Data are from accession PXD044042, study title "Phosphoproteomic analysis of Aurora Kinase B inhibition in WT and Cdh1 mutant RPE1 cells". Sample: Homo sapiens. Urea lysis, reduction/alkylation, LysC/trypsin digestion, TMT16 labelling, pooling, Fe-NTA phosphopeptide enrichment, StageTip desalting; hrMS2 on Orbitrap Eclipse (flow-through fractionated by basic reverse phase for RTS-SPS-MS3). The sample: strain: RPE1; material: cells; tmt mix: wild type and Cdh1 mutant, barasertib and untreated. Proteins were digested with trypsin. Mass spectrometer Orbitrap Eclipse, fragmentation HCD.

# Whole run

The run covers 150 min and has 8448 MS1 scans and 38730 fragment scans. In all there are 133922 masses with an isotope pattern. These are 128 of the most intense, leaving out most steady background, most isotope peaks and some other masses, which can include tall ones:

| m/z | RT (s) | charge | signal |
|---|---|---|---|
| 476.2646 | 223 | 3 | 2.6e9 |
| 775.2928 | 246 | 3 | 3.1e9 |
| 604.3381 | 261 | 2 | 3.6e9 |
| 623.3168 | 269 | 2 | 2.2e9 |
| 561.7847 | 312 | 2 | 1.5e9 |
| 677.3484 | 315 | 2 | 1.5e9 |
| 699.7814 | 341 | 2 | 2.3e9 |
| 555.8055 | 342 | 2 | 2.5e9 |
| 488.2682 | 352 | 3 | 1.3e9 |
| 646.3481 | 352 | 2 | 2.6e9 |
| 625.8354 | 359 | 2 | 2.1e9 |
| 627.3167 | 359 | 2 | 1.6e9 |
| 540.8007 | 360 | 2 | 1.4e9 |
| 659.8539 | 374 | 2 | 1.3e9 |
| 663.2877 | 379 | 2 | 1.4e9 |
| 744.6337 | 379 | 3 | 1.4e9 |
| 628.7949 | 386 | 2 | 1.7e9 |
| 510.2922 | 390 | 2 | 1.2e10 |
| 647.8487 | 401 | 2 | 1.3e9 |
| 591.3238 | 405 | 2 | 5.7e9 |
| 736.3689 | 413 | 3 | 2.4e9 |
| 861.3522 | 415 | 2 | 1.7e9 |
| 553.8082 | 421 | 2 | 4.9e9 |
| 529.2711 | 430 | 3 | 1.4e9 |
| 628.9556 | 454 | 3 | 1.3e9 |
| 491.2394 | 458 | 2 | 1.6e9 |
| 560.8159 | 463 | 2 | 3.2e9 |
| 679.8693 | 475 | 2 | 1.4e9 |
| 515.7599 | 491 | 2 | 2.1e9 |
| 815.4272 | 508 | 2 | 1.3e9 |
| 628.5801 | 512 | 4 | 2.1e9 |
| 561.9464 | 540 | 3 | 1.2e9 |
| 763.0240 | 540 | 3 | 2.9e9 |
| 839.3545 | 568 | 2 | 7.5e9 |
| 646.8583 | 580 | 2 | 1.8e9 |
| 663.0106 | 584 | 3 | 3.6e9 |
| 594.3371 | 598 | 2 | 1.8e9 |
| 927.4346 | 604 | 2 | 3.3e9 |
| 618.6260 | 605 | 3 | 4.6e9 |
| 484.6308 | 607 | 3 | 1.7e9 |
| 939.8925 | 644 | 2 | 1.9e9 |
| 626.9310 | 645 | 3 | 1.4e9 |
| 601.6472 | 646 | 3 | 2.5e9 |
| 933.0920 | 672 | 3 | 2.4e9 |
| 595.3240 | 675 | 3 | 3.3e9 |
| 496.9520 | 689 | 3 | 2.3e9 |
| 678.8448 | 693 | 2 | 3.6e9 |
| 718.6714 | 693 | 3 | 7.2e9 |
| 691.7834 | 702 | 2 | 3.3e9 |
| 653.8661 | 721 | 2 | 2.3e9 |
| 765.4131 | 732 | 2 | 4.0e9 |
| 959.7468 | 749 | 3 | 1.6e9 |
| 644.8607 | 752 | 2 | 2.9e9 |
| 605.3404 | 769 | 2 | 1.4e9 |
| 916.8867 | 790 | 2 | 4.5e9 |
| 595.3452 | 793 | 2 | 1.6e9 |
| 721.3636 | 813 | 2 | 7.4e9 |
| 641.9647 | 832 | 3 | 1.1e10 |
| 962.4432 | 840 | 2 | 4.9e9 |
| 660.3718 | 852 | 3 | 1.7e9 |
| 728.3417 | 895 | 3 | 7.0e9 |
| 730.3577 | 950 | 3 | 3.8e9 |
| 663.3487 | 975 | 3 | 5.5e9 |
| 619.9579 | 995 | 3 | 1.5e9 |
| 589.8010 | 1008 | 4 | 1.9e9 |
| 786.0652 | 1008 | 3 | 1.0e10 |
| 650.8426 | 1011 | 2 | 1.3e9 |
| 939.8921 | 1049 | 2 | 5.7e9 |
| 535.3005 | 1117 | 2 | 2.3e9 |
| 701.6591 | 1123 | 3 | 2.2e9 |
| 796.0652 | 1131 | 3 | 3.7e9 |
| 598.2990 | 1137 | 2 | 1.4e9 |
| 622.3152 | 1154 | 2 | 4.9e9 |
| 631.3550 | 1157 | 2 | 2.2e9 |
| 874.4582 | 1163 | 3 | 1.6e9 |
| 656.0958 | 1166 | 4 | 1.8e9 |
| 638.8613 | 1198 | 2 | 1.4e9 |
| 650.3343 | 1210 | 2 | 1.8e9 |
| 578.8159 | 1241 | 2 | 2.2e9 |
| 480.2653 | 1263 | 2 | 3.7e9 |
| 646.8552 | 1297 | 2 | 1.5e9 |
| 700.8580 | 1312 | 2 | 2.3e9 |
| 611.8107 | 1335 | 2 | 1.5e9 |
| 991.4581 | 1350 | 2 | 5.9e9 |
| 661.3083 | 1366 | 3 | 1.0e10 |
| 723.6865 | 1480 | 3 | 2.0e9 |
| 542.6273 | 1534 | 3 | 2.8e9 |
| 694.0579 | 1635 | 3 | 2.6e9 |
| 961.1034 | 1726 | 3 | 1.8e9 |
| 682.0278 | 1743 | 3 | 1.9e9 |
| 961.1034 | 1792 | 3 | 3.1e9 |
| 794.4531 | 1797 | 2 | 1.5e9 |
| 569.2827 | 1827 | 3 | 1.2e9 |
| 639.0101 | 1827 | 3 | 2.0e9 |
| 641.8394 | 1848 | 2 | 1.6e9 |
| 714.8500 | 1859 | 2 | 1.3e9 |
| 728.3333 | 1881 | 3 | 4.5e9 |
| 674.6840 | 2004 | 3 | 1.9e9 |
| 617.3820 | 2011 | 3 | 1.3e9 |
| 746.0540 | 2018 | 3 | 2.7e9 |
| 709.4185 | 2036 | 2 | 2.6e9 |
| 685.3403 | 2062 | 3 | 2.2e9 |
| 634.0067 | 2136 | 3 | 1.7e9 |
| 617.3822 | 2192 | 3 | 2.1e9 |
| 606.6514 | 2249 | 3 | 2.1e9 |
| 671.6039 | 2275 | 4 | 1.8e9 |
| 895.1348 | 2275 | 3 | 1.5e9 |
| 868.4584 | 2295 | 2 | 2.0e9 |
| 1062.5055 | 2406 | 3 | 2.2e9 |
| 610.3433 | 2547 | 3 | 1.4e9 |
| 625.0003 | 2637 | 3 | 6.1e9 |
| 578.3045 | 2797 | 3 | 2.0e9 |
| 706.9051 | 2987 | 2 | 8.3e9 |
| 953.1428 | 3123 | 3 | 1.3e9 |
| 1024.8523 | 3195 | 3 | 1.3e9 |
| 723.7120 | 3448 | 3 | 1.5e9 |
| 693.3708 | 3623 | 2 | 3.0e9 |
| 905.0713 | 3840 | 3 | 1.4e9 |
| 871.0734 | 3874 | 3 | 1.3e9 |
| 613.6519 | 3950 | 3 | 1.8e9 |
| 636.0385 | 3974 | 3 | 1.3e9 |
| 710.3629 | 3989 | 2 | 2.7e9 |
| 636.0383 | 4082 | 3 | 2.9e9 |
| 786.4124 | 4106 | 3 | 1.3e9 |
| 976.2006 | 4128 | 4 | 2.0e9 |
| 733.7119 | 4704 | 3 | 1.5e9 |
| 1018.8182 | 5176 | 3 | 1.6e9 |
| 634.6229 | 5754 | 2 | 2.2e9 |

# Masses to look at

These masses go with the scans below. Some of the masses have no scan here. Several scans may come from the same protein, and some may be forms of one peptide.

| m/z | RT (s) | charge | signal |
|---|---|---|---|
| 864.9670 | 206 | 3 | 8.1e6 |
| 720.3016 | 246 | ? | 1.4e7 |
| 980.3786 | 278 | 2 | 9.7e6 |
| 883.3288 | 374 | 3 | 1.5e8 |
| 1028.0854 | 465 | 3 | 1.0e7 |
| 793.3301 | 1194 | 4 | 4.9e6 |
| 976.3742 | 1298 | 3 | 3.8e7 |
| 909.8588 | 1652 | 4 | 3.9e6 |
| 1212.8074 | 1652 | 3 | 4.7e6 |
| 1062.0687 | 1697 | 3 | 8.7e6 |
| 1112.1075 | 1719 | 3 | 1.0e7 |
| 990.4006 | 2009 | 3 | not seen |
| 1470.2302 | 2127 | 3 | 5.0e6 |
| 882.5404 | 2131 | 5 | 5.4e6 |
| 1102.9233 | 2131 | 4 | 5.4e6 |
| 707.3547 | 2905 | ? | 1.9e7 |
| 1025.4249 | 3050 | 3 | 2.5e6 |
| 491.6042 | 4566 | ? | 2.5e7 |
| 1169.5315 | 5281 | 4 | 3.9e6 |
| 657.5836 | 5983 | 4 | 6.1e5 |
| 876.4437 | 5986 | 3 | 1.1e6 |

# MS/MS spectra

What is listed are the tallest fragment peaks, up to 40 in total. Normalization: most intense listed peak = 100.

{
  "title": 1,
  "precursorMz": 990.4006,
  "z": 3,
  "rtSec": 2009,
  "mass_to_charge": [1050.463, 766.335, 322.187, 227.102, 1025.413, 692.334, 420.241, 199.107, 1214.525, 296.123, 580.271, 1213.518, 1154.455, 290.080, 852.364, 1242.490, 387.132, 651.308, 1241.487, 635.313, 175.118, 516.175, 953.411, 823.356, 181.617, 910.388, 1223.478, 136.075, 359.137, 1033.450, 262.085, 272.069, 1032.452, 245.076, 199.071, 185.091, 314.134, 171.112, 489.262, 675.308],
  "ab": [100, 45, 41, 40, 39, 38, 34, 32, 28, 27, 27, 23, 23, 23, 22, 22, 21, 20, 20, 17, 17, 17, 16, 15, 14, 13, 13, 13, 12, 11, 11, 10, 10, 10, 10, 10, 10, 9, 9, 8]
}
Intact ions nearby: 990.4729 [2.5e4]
Annotated peaks:
y1+ +R: 175.118
y2+ +F: 322.187
y5+ +PSE: 635.313
y6+ +G: 692.334
y7+ +C[Carbamidomethyl]: 852.364
y8+ +T: 953.411
y9+ +P: 1050.463
y10+ +Y: 1213.518
b1+ +[TMTpro]-D: 420.241
b2+ +C[Carbamidomethyl]: 580.271
b3+ +A: 651.308
b4+ +D: 766.335
b5+ +G: 823.356
b6+ +S: 910.388
b7+ +D: 1025.413
b8+ +E: 1154.455
b9+ +S: 1241.487
y6-NH3+: 675.308
y9-H2O+: 1032.452
b9-H2O+: 1223.478
int(PT-CO): 171.112
int(SP): 185.091
int(PT): 199.107
int(PE): 227.102
int(DE): 245.076
int(TC[Carbamidomethyl]): 262.085
int(EC[Carbamidomethyl]-H2O): 272.069
int(EC[Carbamidomethyl]): 290.080
int(ESP-H2O): 296.123
int(ESP): 314.134
int(PTC[Carbamidomethyl]): 359.137
int(PEC[Carbamidomethyl]): 387.132
int(PEC[Carbamidomethyl]E): 516.175
Y immonium: 136.075
y9-H2O+ iso1: 1033.450
y10+ iso1: 1214.525
b9+ iso1: 1242.490
Possible identities: {"[TMTpro]-DC[Carbamidomethyl]ADGSDESPEC[Carbamidomethyl]EYPTC[Carbamidomethyl]GPSEFR": "99%"}
Protein: Prolow-density lipoprotein receptor-related protein 1 (LRP1, Q07954)

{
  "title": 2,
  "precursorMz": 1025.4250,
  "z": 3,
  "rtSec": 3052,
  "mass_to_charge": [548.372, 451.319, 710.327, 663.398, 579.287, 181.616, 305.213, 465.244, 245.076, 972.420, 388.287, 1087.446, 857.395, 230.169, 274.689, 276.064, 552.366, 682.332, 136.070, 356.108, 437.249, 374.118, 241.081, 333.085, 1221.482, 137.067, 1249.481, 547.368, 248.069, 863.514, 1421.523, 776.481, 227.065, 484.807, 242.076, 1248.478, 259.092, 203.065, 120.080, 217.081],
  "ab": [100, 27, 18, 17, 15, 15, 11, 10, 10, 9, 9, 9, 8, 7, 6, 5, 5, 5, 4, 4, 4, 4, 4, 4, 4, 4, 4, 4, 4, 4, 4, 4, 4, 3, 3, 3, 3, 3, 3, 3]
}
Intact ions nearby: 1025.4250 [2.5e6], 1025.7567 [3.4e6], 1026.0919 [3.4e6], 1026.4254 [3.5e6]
Annotated peaks:
y1+ +K[TMTpro]: 451.319
y2+ +P: 548.372
y2++: 274.689
y3+ +D: 663.398
y4+ +I: 776.481
y5+ +S: 863.514
b1+ +[TMTpro]-C[Carbamidomethyl]: 465.244
b2+ +N: 579.287
b3+ +M: 710.327
b4+ +F: 857.395
b5+ +D: 972.420
b6+ +D: 1087.446
a1+: 437.249
a3+: 682.332
int(SD): 203.065
int(DE-CO): 217.081
int(DE-H2O): 227.065
int(EE-H2O): 241.081
int(DE): 245.076
int(C[Carbamidomethyl]S): 248.069
int(EE): 259.092
int(DC[Carbamidomethyl]): 276.064
int(DC[Carbamidomethyl]G): 333.085
int(DEE-H2O): 356.108
int(DEE): 374.118
F immonium: 120.080
tag ion: 305.213
Possible identities: {"[TMTpro]-C[Carbamidomethyl]NMFDDC[Carbamidomethyl]GDGSDEEDC[Carbamidomethyl]SIDPK[TMTpro]": "99%"}
Protein: Prolow-density lipoprotein receptor-related protein 1 (LRP1, Q07954)

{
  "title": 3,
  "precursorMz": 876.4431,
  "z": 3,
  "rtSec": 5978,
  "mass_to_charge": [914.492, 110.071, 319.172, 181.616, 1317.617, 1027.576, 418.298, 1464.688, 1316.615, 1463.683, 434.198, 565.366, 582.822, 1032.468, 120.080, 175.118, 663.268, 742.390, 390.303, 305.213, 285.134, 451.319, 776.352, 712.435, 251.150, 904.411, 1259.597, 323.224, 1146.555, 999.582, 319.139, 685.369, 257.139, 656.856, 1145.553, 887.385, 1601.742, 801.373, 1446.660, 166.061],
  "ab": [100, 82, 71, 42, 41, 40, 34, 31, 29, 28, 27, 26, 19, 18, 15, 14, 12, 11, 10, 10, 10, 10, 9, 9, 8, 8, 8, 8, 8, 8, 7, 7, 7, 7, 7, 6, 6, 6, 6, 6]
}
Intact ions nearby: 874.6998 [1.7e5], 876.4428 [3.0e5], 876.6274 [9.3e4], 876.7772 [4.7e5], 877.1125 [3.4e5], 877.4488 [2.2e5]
Annotated peaks:
y1+ +R: 175.118
y3+ +GS: 319.172
y4+ +D: 434.198
y6+ +ND: 663.268
y7+ +I: 776.352
y8+ +Q: 904.411
y9+ +Q: 1032.468
y10+ +I: 1145.553
y11+ +N: 1259.597
y12+ +G: 1316.615
y13+ +F: 1463.683
b1+ +[TMTpro]-I: 418.298
b2+ +F: 565.366
b3+ +F: 712.435
b5+ +SD: 914.492
b6+ +I: 1027.576
b7++ +H: 582.822
y8-NH3+: 887.385
y13-NH3+: 1446.660
b17-NH3++: 1146.555
a1+: 390.303
a6+: 999.582
int(IH): 251.150
int(HF-CO): 257.139
int(HF): 285.134
int(FGN): 319.139
H immonium: 110.071
F immonium: 120.080
tag ion: 305.213
y12+ iso1: 1317.617
y13+ iso1: 1464.688
Possible identities: {"[TMTpro]-IFFSDIHFGNIQQINDDGSR": "99%"}
Protein: Prolow-density lipoprotein receptor-related protein 1 (LRP1, Q07954)

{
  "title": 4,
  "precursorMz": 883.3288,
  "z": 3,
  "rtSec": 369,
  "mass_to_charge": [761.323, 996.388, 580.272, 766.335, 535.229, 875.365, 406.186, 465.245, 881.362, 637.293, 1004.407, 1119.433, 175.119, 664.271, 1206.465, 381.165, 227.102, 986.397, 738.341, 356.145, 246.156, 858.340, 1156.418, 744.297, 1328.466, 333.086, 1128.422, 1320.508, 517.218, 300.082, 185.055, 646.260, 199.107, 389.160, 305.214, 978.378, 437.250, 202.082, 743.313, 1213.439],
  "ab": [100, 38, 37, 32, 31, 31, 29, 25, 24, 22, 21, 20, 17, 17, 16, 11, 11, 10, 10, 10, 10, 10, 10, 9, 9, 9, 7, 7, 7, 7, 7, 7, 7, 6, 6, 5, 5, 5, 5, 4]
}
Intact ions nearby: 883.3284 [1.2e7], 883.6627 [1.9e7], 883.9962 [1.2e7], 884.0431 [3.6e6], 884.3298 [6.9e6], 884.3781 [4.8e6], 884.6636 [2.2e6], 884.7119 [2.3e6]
Annotated peaks:
y1+ +R: 175.119
y2+ +A: 246.156
y3+ +C[Carbamidomethyl]: 406.186
y4+ +E: 535.229
y5+ +E: 664.271
y6+ +P: 761.323
y6++: 381.165
y7+ +N: 875.365
y8+ +E: 1004.407
y9+ +D: 1119.433
y10+ +S: 1206.465
y11+ +N: 1320.508
b1+ +[TMTpro]-C[Carbamidomethyl]: 465.245
b2+ +D: 580.272
b3+ +G: 637.293
b4+ +E: 766.335
b5+ +D: 881.362
b6+ +D: 996.388
b7+ +C[Carbamidomethyl]: 1156.418
b8+ +G: 1213.439
b9+ +D: 1328.466
y3-NH3+: 389.160
y4-H2O+: 517.218
y5-H2O+: 646.260
y6-H2O+: 743.313
y6-NH3+: 744.297
y7-NH3+: 858.340
y8-H2O+: 986.397
b6-H2O+: 978.378
a1+: 437.250
a4+: 738.341
a7+: 1128.422
int(PE-CO): 199.107
int(NS): 202.082
int(PE): 227.102
int(DC[Carbamidomethyl]G): 333.086
int(PEE): 356.145
tag ion: 305.214
Possible identities: {"[TMTpro]-C[Carbamidomethyl]DGEDDC[Carbamidomethyl]GDNSDENPEEC[Carbamidomethyl]AR": "99%"}
Protein: Prolow-density lipoprotein receptor-related protein 1 (LRP1, Q07954)

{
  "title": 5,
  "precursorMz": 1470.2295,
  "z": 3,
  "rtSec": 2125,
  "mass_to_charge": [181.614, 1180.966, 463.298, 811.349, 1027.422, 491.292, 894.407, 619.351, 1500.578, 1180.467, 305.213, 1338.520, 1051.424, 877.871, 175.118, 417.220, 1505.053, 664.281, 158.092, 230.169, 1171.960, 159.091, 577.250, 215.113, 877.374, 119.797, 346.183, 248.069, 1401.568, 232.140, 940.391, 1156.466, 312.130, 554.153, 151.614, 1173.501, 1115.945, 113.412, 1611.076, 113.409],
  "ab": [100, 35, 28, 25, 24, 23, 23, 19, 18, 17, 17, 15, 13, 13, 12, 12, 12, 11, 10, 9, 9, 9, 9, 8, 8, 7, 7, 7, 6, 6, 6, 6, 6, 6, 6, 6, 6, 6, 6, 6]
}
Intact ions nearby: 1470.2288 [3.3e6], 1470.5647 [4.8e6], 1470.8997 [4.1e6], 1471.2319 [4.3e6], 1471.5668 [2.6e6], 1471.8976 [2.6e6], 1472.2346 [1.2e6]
Annotated peaks:
y1+ +R: 175.118
y2+ +G: 232.140
y3+ +N: 346.183
y4+ +A: 417.220
y5+ +C[Carbamidomethyl]: 577.250
y6+ +S: 664.281
y7+ +F: 811.349
y8+ +E: 940.391
y9+ +S: 1027.422
y10+ +E: 1156.466
y13+ +PC[Carbamidomethyl]S: 1500.578
y15++ +PR: 877.374
y18++ +SC[Carbamidomethyl]T: 1051.424
y19++ +E: 1115.945
y20++ +E: 1180.467
y23++ +NSD: 1338.520
b1+ +[TMTpro]-W: 491.292
b2+ +Q: 619.351
b4+ +C[Carbamidomethyl]D: 894.407
b8+: 1401.568
y1-NH3+: 158.092
y2-NH3+: 215.113
y20-NH3++: 1171.960
a1+: 463.298
int(SC[Carbamidomethyl]): 248.069
int(C[Carbamidomethyl]DYD): 554.153
W immonium: 159.091
tag ion: 305.213
y15++ iso1: 877.871
y20++ iso1: 1180.966
Possible identities: {"[TMTpro]-WQC[Carbamidomethyl]DYDNDC[Carbamidomethyl]GDNSDEESC[Carbamidomethyl]TPRPC[Carbamidomethyl]SESEFSC[Carbamidomethyl]ANGR": "99%"}
Protein: Prolow-density lipoprotein receptor-related protein 1 (LRP1, Q07954)

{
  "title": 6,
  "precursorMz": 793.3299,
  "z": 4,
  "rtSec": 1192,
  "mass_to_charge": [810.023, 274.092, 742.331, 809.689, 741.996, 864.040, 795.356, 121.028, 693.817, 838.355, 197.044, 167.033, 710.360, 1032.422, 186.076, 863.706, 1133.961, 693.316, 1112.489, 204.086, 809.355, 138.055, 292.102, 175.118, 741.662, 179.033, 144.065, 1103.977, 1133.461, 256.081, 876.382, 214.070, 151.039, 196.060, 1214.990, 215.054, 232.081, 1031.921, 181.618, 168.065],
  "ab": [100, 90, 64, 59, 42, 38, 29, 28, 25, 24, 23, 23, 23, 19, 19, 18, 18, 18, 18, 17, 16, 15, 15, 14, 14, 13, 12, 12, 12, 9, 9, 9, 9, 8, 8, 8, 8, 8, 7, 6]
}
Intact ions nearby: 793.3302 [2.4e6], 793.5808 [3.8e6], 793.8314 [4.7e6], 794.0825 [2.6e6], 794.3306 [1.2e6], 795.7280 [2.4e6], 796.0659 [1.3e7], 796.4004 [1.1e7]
Annotated peaks: no ion series assigned
Possible identities: none found

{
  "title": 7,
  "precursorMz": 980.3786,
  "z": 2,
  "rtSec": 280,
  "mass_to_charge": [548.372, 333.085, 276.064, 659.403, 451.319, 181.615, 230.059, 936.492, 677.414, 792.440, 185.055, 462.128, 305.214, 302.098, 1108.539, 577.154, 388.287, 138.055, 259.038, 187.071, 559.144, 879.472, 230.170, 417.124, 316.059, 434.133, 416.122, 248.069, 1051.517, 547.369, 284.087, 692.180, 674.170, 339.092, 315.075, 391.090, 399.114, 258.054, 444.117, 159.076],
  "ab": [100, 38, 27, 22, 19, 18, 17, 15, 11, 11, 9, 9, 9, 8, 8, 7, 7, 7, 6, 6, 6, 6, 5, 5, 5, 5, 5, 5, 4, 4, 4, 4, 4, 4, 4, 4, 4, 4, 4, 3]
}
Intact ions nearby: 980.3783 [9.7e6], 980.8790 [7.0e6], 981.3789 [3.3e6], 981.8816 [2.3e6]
Annotated peaks:
y1+ +K[TMTpro]: 451.319
y2+ +P: 548.372
y3+ +E: 677.414
y4+ +D: 792.440
y5+ +S: 879.472
y6+ +G: 936.492
y7+ +D: 1051.517
y8+ +G: 1108.539
b2+ +C[Carbamidomethyl]D: 276.064
b3+ +G: 333.085
b4+ +E: 462.128
b5+ +D: 577.154
b6+ +D: 692.180
y3-H2O+: 659.403
b2-H2O+: 258.054
b3-H2O+: 315.075
b4-H2O+: 444.117
b5-H2O+: 559.144
b6-H2O+: 674.170
a2+: 248.069
a4+: 434.133
int(GE-CO): 159.076
int(GE): 187.071
int(DGE-H2O): 284.087
int(DGE): 302.098
int(DDC[Carbamidomethyl]): 391.090
int(DGED): 417.124
tag ion: 305.214
Possible identities: {"C[Carbamidomethyl]DGEDDC[Carbamidomethyl]GDGSDEPK[TMTpro]": "99%"}
Protein: Prolow-density lipoprotein receptor-related protein 1 (LRP1, Q07954)

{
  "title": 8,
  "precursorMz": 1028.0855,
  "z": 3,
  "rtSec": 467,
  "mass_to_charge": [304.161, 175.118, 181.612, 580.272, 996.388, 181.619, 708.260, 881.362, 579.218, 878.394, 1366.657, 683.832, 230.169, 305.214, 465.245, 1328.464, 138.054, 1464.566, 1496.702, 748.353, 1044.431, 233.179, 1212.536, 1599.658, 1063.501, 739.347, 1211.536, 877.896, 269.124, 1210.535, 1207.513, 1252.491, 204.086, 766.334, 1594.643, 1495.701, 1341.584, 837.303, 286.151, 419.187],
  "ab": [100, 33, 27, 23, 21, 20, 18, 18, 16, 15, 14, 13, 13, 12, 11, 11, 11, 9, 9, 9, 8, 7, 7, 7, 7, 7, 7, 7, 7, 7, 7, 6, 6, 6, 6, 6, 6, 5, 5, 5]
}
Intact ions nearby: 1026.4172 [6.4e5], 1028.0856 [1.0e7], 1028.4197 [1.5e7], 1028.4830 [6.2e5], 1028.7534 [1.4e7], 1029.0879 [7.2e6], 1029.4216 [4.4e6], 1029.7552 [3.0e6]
Annotated peaks:
y1+ +R: 175.118
y2+ +E: 304.161
y3+ +D: 419.187
y4+ +C[Carbamidomethyl]: 579.218
y5+ +E: 708.260
y6+ +E: 837.303
y8+ +PK[TMTpro]: 1366.657
y8++: 683.832
y9+ +E: 1495.701
y9++: 748.353
y12++ +GSD: 877.896
b1+ +[TMTpro]-C[Carbamidomethyl]: 465.245
b2+ +D: 580.272
b4+ +GE: 766.334
b5+ +D: 881.362
b6+ +D: 996.388
b9+ +C[Carbamidomethyl]GD: 1328.464
y2-H2O+: 286.151
y9-H2O++: 739.347
int(PK[TMTpro]EEC[Carbamidomethyl]D): 1063.501
tag ion: 305.214
y9+ iso1: 1496.702
Possible identities: {"[TMTpro]-C[Carbamidomethyl]DGEDDC[Carbamidomethyl]GDGSDEPK[TMTpro]EEC[Carbamidomethyl]DER": "99%"}
Protein: Prolow-density lipoprotein receptor-related protein 1 (LRP1, Q07954)

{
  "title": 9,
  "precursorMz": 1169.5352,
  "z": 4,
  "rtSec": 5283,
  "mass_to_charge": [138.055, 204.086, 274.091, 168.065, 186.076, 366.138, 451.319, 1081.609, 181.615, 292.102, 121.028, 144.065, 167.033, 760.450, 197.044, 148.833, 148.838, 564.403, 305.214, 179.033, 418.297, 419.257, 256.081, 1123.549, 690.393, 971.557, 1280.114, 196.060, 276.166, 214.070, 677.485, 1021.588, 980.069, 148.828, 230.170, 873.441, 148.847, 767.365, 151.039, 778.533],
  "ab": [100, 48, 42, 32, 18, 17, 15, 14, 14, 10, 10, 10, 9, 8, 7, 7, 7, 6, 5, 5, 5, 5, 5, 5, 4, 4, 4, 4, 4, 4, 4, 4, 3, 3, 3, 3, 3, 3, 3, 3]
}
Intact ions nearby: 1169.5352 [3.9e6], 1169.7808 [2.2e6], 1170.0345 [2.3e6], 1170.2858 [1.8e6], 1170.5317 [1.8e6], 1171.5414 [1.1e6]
Annotated peaks:
y1+ +K[TMTpro]: 451.319
y2+ +L: 564.403
y3+ +L: 677.485
y4+ +T: 778.533
b1+ +[TMTpro]-L: 418.297
b4+ +NLD: 760.450
ox HexNAc fragment: 138.055
ox HexNAc fragment: 144.065
ox HexNAc-2H2O: 168.065
ox HexNAc-H2O: 186.076
ox HexNAc: 204.086
ox NeuAc-H2O: 274.091
ox NeuAc: 292.102
ox HexHexNAc: 366.138
Y0++: 980.069
Y1++: 1081.609
tag ion: 305.214
Possible identities: {"[TMTpro]-LNLDGSNYTLLK[TMTpro] with an N-glycan of about 2716 Da, composition not settled": "90%"}
Protein: Prolow-density lipoprotein receptor-related protein 1 (LRP1, Q07954)

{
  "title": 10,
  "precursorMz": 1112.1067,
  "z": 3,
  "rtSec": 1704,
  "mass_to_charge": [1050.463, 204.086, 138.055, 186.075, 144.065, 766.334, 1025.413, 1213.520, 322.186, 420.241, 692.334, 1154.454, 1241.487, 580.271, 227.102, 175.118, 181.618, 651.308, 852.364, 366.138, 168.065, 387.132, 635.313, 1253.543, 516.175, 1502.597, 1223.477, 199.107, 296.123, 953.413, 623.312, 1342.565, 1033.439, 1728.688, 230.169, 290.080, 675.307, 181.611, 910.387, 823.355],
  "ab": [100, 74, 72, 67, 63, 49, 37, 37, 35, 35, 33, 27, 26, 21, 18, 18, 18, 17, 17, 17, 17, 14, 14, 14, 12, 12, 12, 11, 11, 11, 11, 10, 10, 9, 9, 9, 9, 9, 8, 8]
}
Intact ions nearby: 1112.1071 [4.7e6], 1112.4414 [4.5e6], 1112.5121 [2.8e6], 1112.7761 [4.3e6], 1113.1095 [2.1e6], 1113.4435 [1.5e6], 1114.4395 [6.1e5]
Annotated peaks: no ion series assigned
Possible identities: unknown

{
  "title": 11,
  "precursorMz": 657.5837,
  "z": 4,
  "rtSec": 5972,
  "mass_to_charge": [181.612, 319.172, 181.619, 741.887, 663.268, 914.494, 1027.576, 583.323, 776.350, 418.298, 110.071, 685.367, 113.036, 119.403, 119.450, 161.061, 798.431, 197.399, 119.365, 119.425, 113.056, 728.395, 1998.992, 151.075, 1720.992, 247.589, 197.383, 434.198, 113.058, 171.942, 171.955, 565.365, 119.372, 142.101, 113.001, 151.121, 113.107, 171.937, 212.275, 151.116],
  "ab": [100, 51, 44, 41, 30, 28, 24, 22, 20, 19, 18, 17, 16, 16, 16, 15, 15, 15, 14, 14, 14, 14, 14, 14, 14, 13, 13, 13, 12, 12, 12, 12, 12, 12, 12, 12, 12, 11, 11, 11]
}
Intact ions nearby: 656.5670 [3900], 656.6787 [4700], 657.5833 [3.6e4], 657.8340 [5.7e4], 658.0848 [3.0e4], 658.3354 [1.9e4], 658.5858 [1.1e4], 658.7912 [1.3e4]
Same neutral mass as scan 3, at another charge and at about the same time. The peaks in common include scan 3's b1+, b2+, b5+, b6+, y3+, y4+, y6+ and y7+.
Annotated peaks:
y3+ +GSR: 319.172
y4+ +D: 434.198
y6+ +ND: 663.268
y7+ +I: 776.350
b1+ +[TMTpro]-I: 418.298
b2+ +F: 565.365
b5+ +FSD: 914.494
b6+ +I: 1027.576
b10++: 741.887
b11++ +I: 798.431
H immonium: 110.071
Possible identities: {"[TMTpro]-IFFSDIHFGNIQQINDDGSR": "99%"}
Protein: Prolow-density lipoprotein receptor-related protein 1 (LRP1, Q07954)

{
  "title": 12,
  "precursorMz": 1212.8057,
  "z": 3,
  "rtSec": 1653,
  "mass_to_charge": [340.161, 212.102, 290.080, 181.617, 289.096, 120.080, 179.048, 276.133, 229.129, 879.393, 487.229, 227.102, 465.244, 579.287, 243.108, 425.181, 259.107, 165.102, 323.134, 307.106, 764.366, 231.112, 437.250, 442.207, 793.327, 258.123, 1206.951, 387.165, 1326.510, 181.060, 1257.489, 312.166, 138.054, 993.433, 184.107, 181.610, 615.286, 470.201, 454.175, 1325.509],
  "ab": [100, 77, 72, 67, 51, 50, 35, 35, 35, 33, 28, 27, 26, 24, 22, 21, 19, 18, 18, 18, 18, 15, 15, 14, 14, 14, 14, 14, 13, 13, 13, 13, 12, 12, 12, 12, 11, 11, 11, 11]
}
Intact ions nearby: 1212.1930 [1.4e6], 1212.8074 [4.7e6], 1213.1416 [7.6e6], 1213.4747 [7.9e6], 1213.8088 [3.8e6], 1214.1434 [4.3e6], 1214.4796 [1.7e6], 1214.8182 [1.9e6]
Annotated peaks:
y1+ +C[Carbamidomethyl]: 179.048
y2+ +Q: 307.106
y3+ +F: 454.175
y6+ +PNQ: 793.327
b1+ +[TMTpro]-C[Carbamidomethyl]: 465.244
b2+ +N: 579.287
b4+ +GQ: 764.366
b5+ +D: 879.393
b6+ +N: 993.433
b9+ +C[Carbamidomethyl]GD: 1325.509
b18++: 1206.951
y2-H2O+: 289.096
y2-NH3+: 290.080
a1+: 437.250
int(PNQ): 340.161
int(PNQF): 487.229
int(PNQFQ): 615.286
F immonium: 120.080
b9+ iso1: 1326.510
Possible identities: {"[TMTpro]-C[Carbamidomethyl]NGQDNC[Carbamidomethyl]GDGEDERDC[Carbamidomethyl]PEVTC[Carbamidomethyl]APNQFQC[Carbamidomethyl]": "90%"}
Protein: Prolow-density lipoprotein receptor-related protein 1 (LRP1, Q07954)

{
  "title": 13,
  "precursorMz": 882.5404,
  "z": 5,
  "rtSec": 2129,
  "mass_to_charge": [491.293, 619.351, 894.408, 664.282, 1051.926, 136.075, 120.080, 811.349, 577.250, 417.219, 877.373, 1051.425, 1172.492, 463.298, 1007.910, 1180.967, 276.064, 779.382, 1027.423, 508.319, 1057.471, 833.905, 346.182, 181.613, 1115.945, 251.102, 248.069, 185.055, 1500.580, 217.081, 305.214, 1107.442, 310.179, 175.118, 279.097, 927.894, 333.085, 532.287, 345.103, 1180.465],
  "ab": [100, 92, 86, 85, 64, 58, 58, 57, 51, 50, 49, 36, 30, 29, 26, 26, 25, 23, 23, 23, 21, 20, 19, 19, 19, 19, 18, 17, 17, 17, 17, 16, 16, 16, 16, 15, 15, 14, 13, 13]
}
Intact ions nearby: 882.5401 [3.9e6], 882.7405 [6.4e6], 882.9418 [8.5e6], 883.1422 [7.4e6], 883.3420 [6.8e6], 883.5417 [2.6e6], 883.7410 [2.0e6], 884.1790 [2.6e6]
The same neutral mass as scan 5, in a different charge state and at about the same time. Recurring here: scan 5's y6+, y7+, y9+, y13+, y15++, y18++, y19++ and y20++.
Annotated peaks:
y1+ +R: 175.118
y3+ +NG: 346.182
y4+ +A: 417.219
y5+ +C[Carbamidomethyl]: 577.250
y6+ +S: 664.282
y7+ +F: 811.349
y9+ +SE: 1027.423
y13+: 1500.580
y15++ +PR: 877.373
y16++ +T: 927.894
y17++ +C[Carbamidomethyl]: 1007.910
y18++ +S: 1051.425
y19++ +E: 1115.945
y20++ +E: 1180.465
b1+ +[TMTpro]-W: 491.293
b2+ +Q: 619.351
b3+ +C[Carbamidomethyl]: 779.382
b4+ +D: 894.408
b5+ +Y: 1057.471
b6+ +D: 1172.492
y19-NH3++: 1107.442
a1+: 463.298
int(ES): 217.081
int(SC[Carbamidomethyl]): 248.069
int(DY-CO): 251.102
int(C[Carbamidomethyl]D): 276.064
int(DY): 279.097
int(DC[Carbamidomethyl]G): 333.085
int(DND): 345.103
F immonium: 120.080
Y immonium: 136.075
tag ion: 305.214
y18++ iso1: 1051.926
y20++ iso1: 1180.967
Possible identities: {"[TMTpro]-WQC[Carbamidomethyl]DYDNDC[Carbamidomethyl]GDNSDEESC[Carbamidomethyl]TPRPC[Carbamidomethyl]SESEFSC[Carbamidomethyl]ANGR": "99%"}
Protein: Prolow-density lipoprotein receptor-related protein 1 (LRP1, Q07954)

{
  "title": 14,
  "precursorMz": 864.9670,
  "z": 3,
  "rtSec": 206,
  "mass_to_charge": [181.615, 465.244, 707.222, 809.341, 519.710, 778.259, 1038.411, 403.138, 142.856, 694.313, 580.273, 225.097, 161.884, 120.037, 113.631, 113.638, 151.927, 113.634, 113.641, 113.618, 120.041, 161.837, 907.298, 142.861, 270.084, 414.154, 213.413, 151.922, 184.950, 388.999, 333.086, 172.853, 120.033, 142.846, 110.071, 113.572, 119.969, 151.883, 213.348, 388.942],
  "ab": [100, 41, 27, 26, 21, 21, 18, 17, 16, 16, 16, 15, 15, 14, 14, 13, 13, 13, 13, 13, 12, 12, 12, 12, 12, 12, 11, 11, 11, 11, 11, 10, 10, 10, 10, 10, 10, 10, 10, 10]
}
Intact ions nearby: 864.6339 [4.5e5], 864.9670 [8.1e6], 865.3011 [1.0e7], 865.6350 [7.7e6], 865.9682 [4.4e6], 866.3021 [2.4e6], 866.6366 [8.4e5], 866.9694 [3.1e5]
Annotated peaks:
y3+ +HSC[Carbamidomethyl]: 403.138
y6+ +GC[Carbamidomethyl]S: 707.222
y7+ +A: 778.259
y8+ +E: 907.298
b1+ +[TMTpro]-C[Carbamidomethyl]: 465.244
b2+ +D: 580.273
b3+ +N: 694.313
b4+ +D: 809.341
b6+ +ND: 1038.411
int(DC[Carbamidomethyl]G): 333.086
H immonium: 110.071
Possible identities: {"[TMTpro]-C[Carbamidomethyl]DNDNDC[Carbamidomethyl]GDNSDEAGC[Carbamidomethyl]SHSC[Carbamidomethyl]": "90%"}
Protein: Prolow-density lipoprotein receptor-related protein 1 (LRP1, Q07954)

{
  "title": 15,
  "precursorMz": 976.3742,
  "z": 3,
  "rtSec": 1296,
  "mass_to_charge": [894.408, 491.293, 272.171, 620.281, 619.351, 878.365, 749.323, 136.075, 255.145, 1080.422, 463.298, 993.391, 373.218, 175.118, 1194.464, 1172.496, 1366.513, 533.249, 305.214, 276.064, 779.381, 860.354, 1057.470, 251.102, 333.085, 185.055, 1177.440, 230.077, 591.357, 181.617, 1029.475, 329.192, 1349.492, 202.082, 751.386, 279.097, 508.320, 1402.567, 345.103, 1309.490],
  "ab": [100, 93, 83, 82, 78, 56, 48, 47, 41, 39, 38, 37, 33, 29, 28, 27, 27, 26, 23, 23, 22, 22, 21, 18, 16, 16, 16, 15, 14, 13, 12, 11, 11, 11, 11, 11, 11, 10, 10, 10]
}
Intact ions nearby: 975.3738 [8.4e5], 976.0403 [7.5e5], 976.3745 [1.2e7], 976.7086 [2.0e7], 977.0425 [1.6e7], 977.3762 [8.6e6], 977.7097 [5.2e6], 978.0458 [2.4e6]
Relative to scan 13, this peptide measures about 1481.56 Da lighter. The peaks in common include that scan's b1+, b2+, b3+, b4+, b5+, b6+ and y1+.
Annotated peaks:
y1+ +R: 175.118
y2+ +P: 272.171
y3+ +T: 373.218
y4+ +C[Carbamidomethyl]: 533.249
y5+ +S: 620.281
y6+ +E: 749.323
y7+ +E: 878.365
y8+ +D: 993.391
y9+ +S: 1080.422
y10+ +N: 1194.464
y11+ +D: 1309.490
y12+ +G: 1366.513
b1+ +[TMTpro]-W: 491.293
b2+ +Q: 619.351
b3+ +C[Carbamidomethyl]: 779.381
b4+ +D: 894.408
b5+ +Y: 1057.470
b6+ +D: 1172.496
y2-NH3+: 255.145
y7-H2O+: 860.354
y10-NH3+: 1177.440
y12-NH3+: 1349.492
a1+: 463.298
a2+: 591.357
a3+: 751.386
a5+: 1029.475
int(NS): 202.082
int(DN): 230.077
int(DY-CO): 251.102
int(C[Carbamidomethyl]D): 276.064
int(DY): 279.097
int(DC[Carbamidomethyl]G): 333.085
int(DND): 345.103
Y immonium: 136.075
tag ion: 305.214
Possible identities: {"[TMTpro]-WQC[Carbamidomethyl]DYDNDC[Carbamidomethyl]GDNSDEESC[Carbamidomethyl]TPR": "99%"}
Protein: Prolow-density lipoprotein receptor-related protein 1 (LRP1, Q07954)

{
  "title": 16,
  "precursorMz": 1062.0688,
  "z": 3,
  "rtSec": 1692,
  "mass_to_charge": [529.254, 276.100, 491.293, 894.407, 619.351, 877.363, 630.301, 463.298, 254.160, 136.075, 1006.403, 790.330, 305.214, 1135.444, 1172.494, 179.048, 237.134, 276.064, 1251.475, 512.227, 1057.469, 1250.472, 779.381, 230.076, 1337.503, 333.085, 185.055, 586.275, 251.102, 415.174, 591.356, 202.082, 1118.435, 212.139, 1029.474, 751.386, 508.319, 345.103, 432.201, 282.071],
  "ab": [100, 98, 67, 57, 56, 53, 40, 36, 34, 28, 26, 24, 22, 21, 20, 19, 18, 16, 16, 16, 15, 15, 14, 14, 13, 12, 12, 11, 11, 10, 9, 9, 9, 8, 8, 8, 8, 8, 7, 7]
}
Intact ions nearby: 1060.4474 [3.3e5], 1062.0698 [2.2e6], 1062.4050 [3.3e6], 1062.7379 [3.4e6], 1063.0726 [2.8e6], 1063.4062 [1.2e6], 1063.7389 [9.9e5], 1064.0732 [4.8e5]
Against scan 15, this peptide measures about 257.08 Da heavier. The peaks in common include that scan's b1+, b2+, b3+, b4+, b5+ and b6+. Moved by the same mass: scan 15's y1+ to 432.201 (y3+ here), y2+ to 529.254 (y4+ here), y3+ to 630.301 (y5+ here), y4+ to 790.330 (y6+ here), y5+ to 877.363 (y7+ here).
Annotated peaks:
y1+ +C[Carbamidomethyl]: 179.048
y2+ +P: 276.100
y3+ +R: 432.201
y4+ +P: 529.254
y5+ +T: 630.301
y6+ +C[Carbamidomethyl]: 790.330
y7+ +S: 877.363
y8+ +E: 1006.403
y9+ +E: 1135.444
y10+ +D: 1250.472
y11+ +S: 1337.503
b1+ +[TMTpro]-W: 491.293
b2+ +Q: 619.351
b3+ +C[Carbamidomethyl]: 779.381
b4+ +D: 894.407
b5+ +Y: 1057.469
b6+ +D: 1172.494
y3-NH3+: 415.174
y4-NH3+: 512.227
a1+: 463.298
a2+: 591.356
a3+: 751.386
a5+: 1029.474
int(NS): 202.082
int(DN): 230.076
int(PR): 254.160
int(C[Carbamidomethyl]D): 276.064
int(DC[Carbamidomethyl]G): 333.085
int(DND): 345.103
Y immonium: 136.075
tag ion: 305.214
y10+ iso1: 1251.475
Possible identities: {"[TMTpro]-WQC[Carbamidomethyl]DYDNDC[Carbamidomethyl]GDNSDEESC[Carbamidomethyl]TPRPC[Carbamidomethyl]": "99%"}
Protein: Prolow-density lipoprotein receptor-related protein 1 (LRP1, Q07954)

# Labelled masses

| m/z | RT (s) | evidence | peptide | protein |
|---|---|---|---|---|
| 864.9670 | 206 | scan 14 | [TMTpro]-C[Carbamidomethyl]DNDNDC[Carbamidomethyl]GDNSDEAGC[Carbamidomethyl]SHSC[Carbamidomethyl] | LRP1 |
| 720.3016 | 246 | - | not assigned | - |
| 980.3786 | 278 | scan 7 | C[Carbamidomethyl]DGEDDC[Carbamidomethyl]GDGSDEPK[TMTpro] | LRP1 |
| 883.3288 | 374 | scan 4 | [TMTpro]-C[Carbamidomethyl]DGEDDC[Carbamidomethyl]GDNSDENPEEC[Carbamidomethyl]AR | LRP1 |
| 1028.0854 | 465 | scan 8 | [TMTpro]-C[Carbamidomethyl]DGEDDC[Carbamidomethyl]GDGSDEPK[TMTpro]EEC[Carbamidomethyl]DER | LRP1 |
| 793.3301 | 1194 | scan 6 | not assigned | - |
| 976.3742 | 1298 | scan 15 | [TMTpro]-WQC[Carbamidomethyl]DYDNDC[Carbamidomethyl]GDNSDEESC[Carbamidomethyl]TPR | LRP1 |
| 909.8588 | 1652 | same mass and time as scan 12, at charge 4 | [TMTpro]-C[Carbamidomethyl]NGQDNC[Carbamidomethyl]GDGEDERDC[Carbamidomethyl]PEVTC[Carbamidomethyl]APNQFQC[Carbamidomethyl] | LRP1 |
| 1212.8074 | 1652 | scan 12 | [TMTpro]-C[Carbamidomethyl]NGQDNC[Carbamidomethyl]GDGEDERDC[Carbamidomethyl]PEVTC[Carbamidomethyl]APNQFQC[Carbamidomethyl] | LRP1 |
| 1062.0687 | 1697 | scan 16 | [TMTpro]-WQC[Carbamidomethyl]DYDNDC[Carbamidomethyl]GDNSDEESC[Carbamidomethyl]TPRPC[Carbamidomethyl] | LRP1 |
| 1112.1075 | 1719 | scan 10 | not assigned | - |
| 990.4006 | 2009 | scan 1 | [TMTpro]-DC[Carbamidomethyl]ADGSDESPEC[Carbamidomethyl]EYPTC[Carbamidomethyl]GPSEFR | LRP1 |
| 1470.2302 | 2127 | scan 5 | [TMTpro]-WQC[Carbamidomethyl]DYDNDC[Carbamidomethyl]GDNSDEESC[Carbamidomethyl]TPRPC[Carbamidomethyl]SESEFSC[Carbamidomethyl]ANGR | LRP1 |
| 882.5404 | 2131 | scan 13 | [TMTpro]-WQC[Carbamidomethyl]DYDNDC[Carbamidomethyl]GDNSDEESC[Carbamidomethyl]TPRPC[Carbamidomethyl]SESEFSC[Carbamidomethyl]ANGR | LRP1 |
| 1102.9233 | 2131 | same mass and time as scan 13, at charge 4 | [TMTpro]-WQC[Carbamidomethyl]DYDNDC[Carbamidomethyl]GDNSDEESC[Carbamidomethyl]TPRPC[Carbamidomethyl]SESEFSC[Carbamidomethyl]ANGR | LRP1 |
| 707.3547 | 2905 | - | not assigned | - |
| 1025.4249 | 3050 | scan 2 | [TMTpro]-C[Carbamidomethyl]NMFDDC[Carbamidomethyl]GDGSDEEDC[Carbamidomethyl]SIDPK[TMTpro] | LRP1 |
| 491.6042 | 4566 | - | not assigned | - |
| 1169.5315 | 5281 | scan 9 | [TMTpro]-LNLDGSNYTLLK[TMTpro] with an N-glycan of about 2716 Da, composition not settled | LRP1 |
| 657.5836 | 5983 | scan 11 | [TMTpro]-IFFSDIHFGNIQQINDDGSR | LRP1 |
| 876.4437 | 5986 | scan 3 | [TMTpro]-IFFSDIHFGNIQQINDDGSR | LRP1 |

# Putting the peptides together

- Scans 1, 2, 3, 4, 5, 7, 8, 9, 11, 12, 13, 14, 15 and 16: 12 peptides of Prolow-density lipoprotein receptor-related protein 1 (LRP1, Q07954). These scans cover residues 996-1015, 2255-2274, 2842-2864, 3042-3053, 3433-3460, 3514-3534, 3553-3586, 3673-3692 and 3761-3781 of its 4544 residues.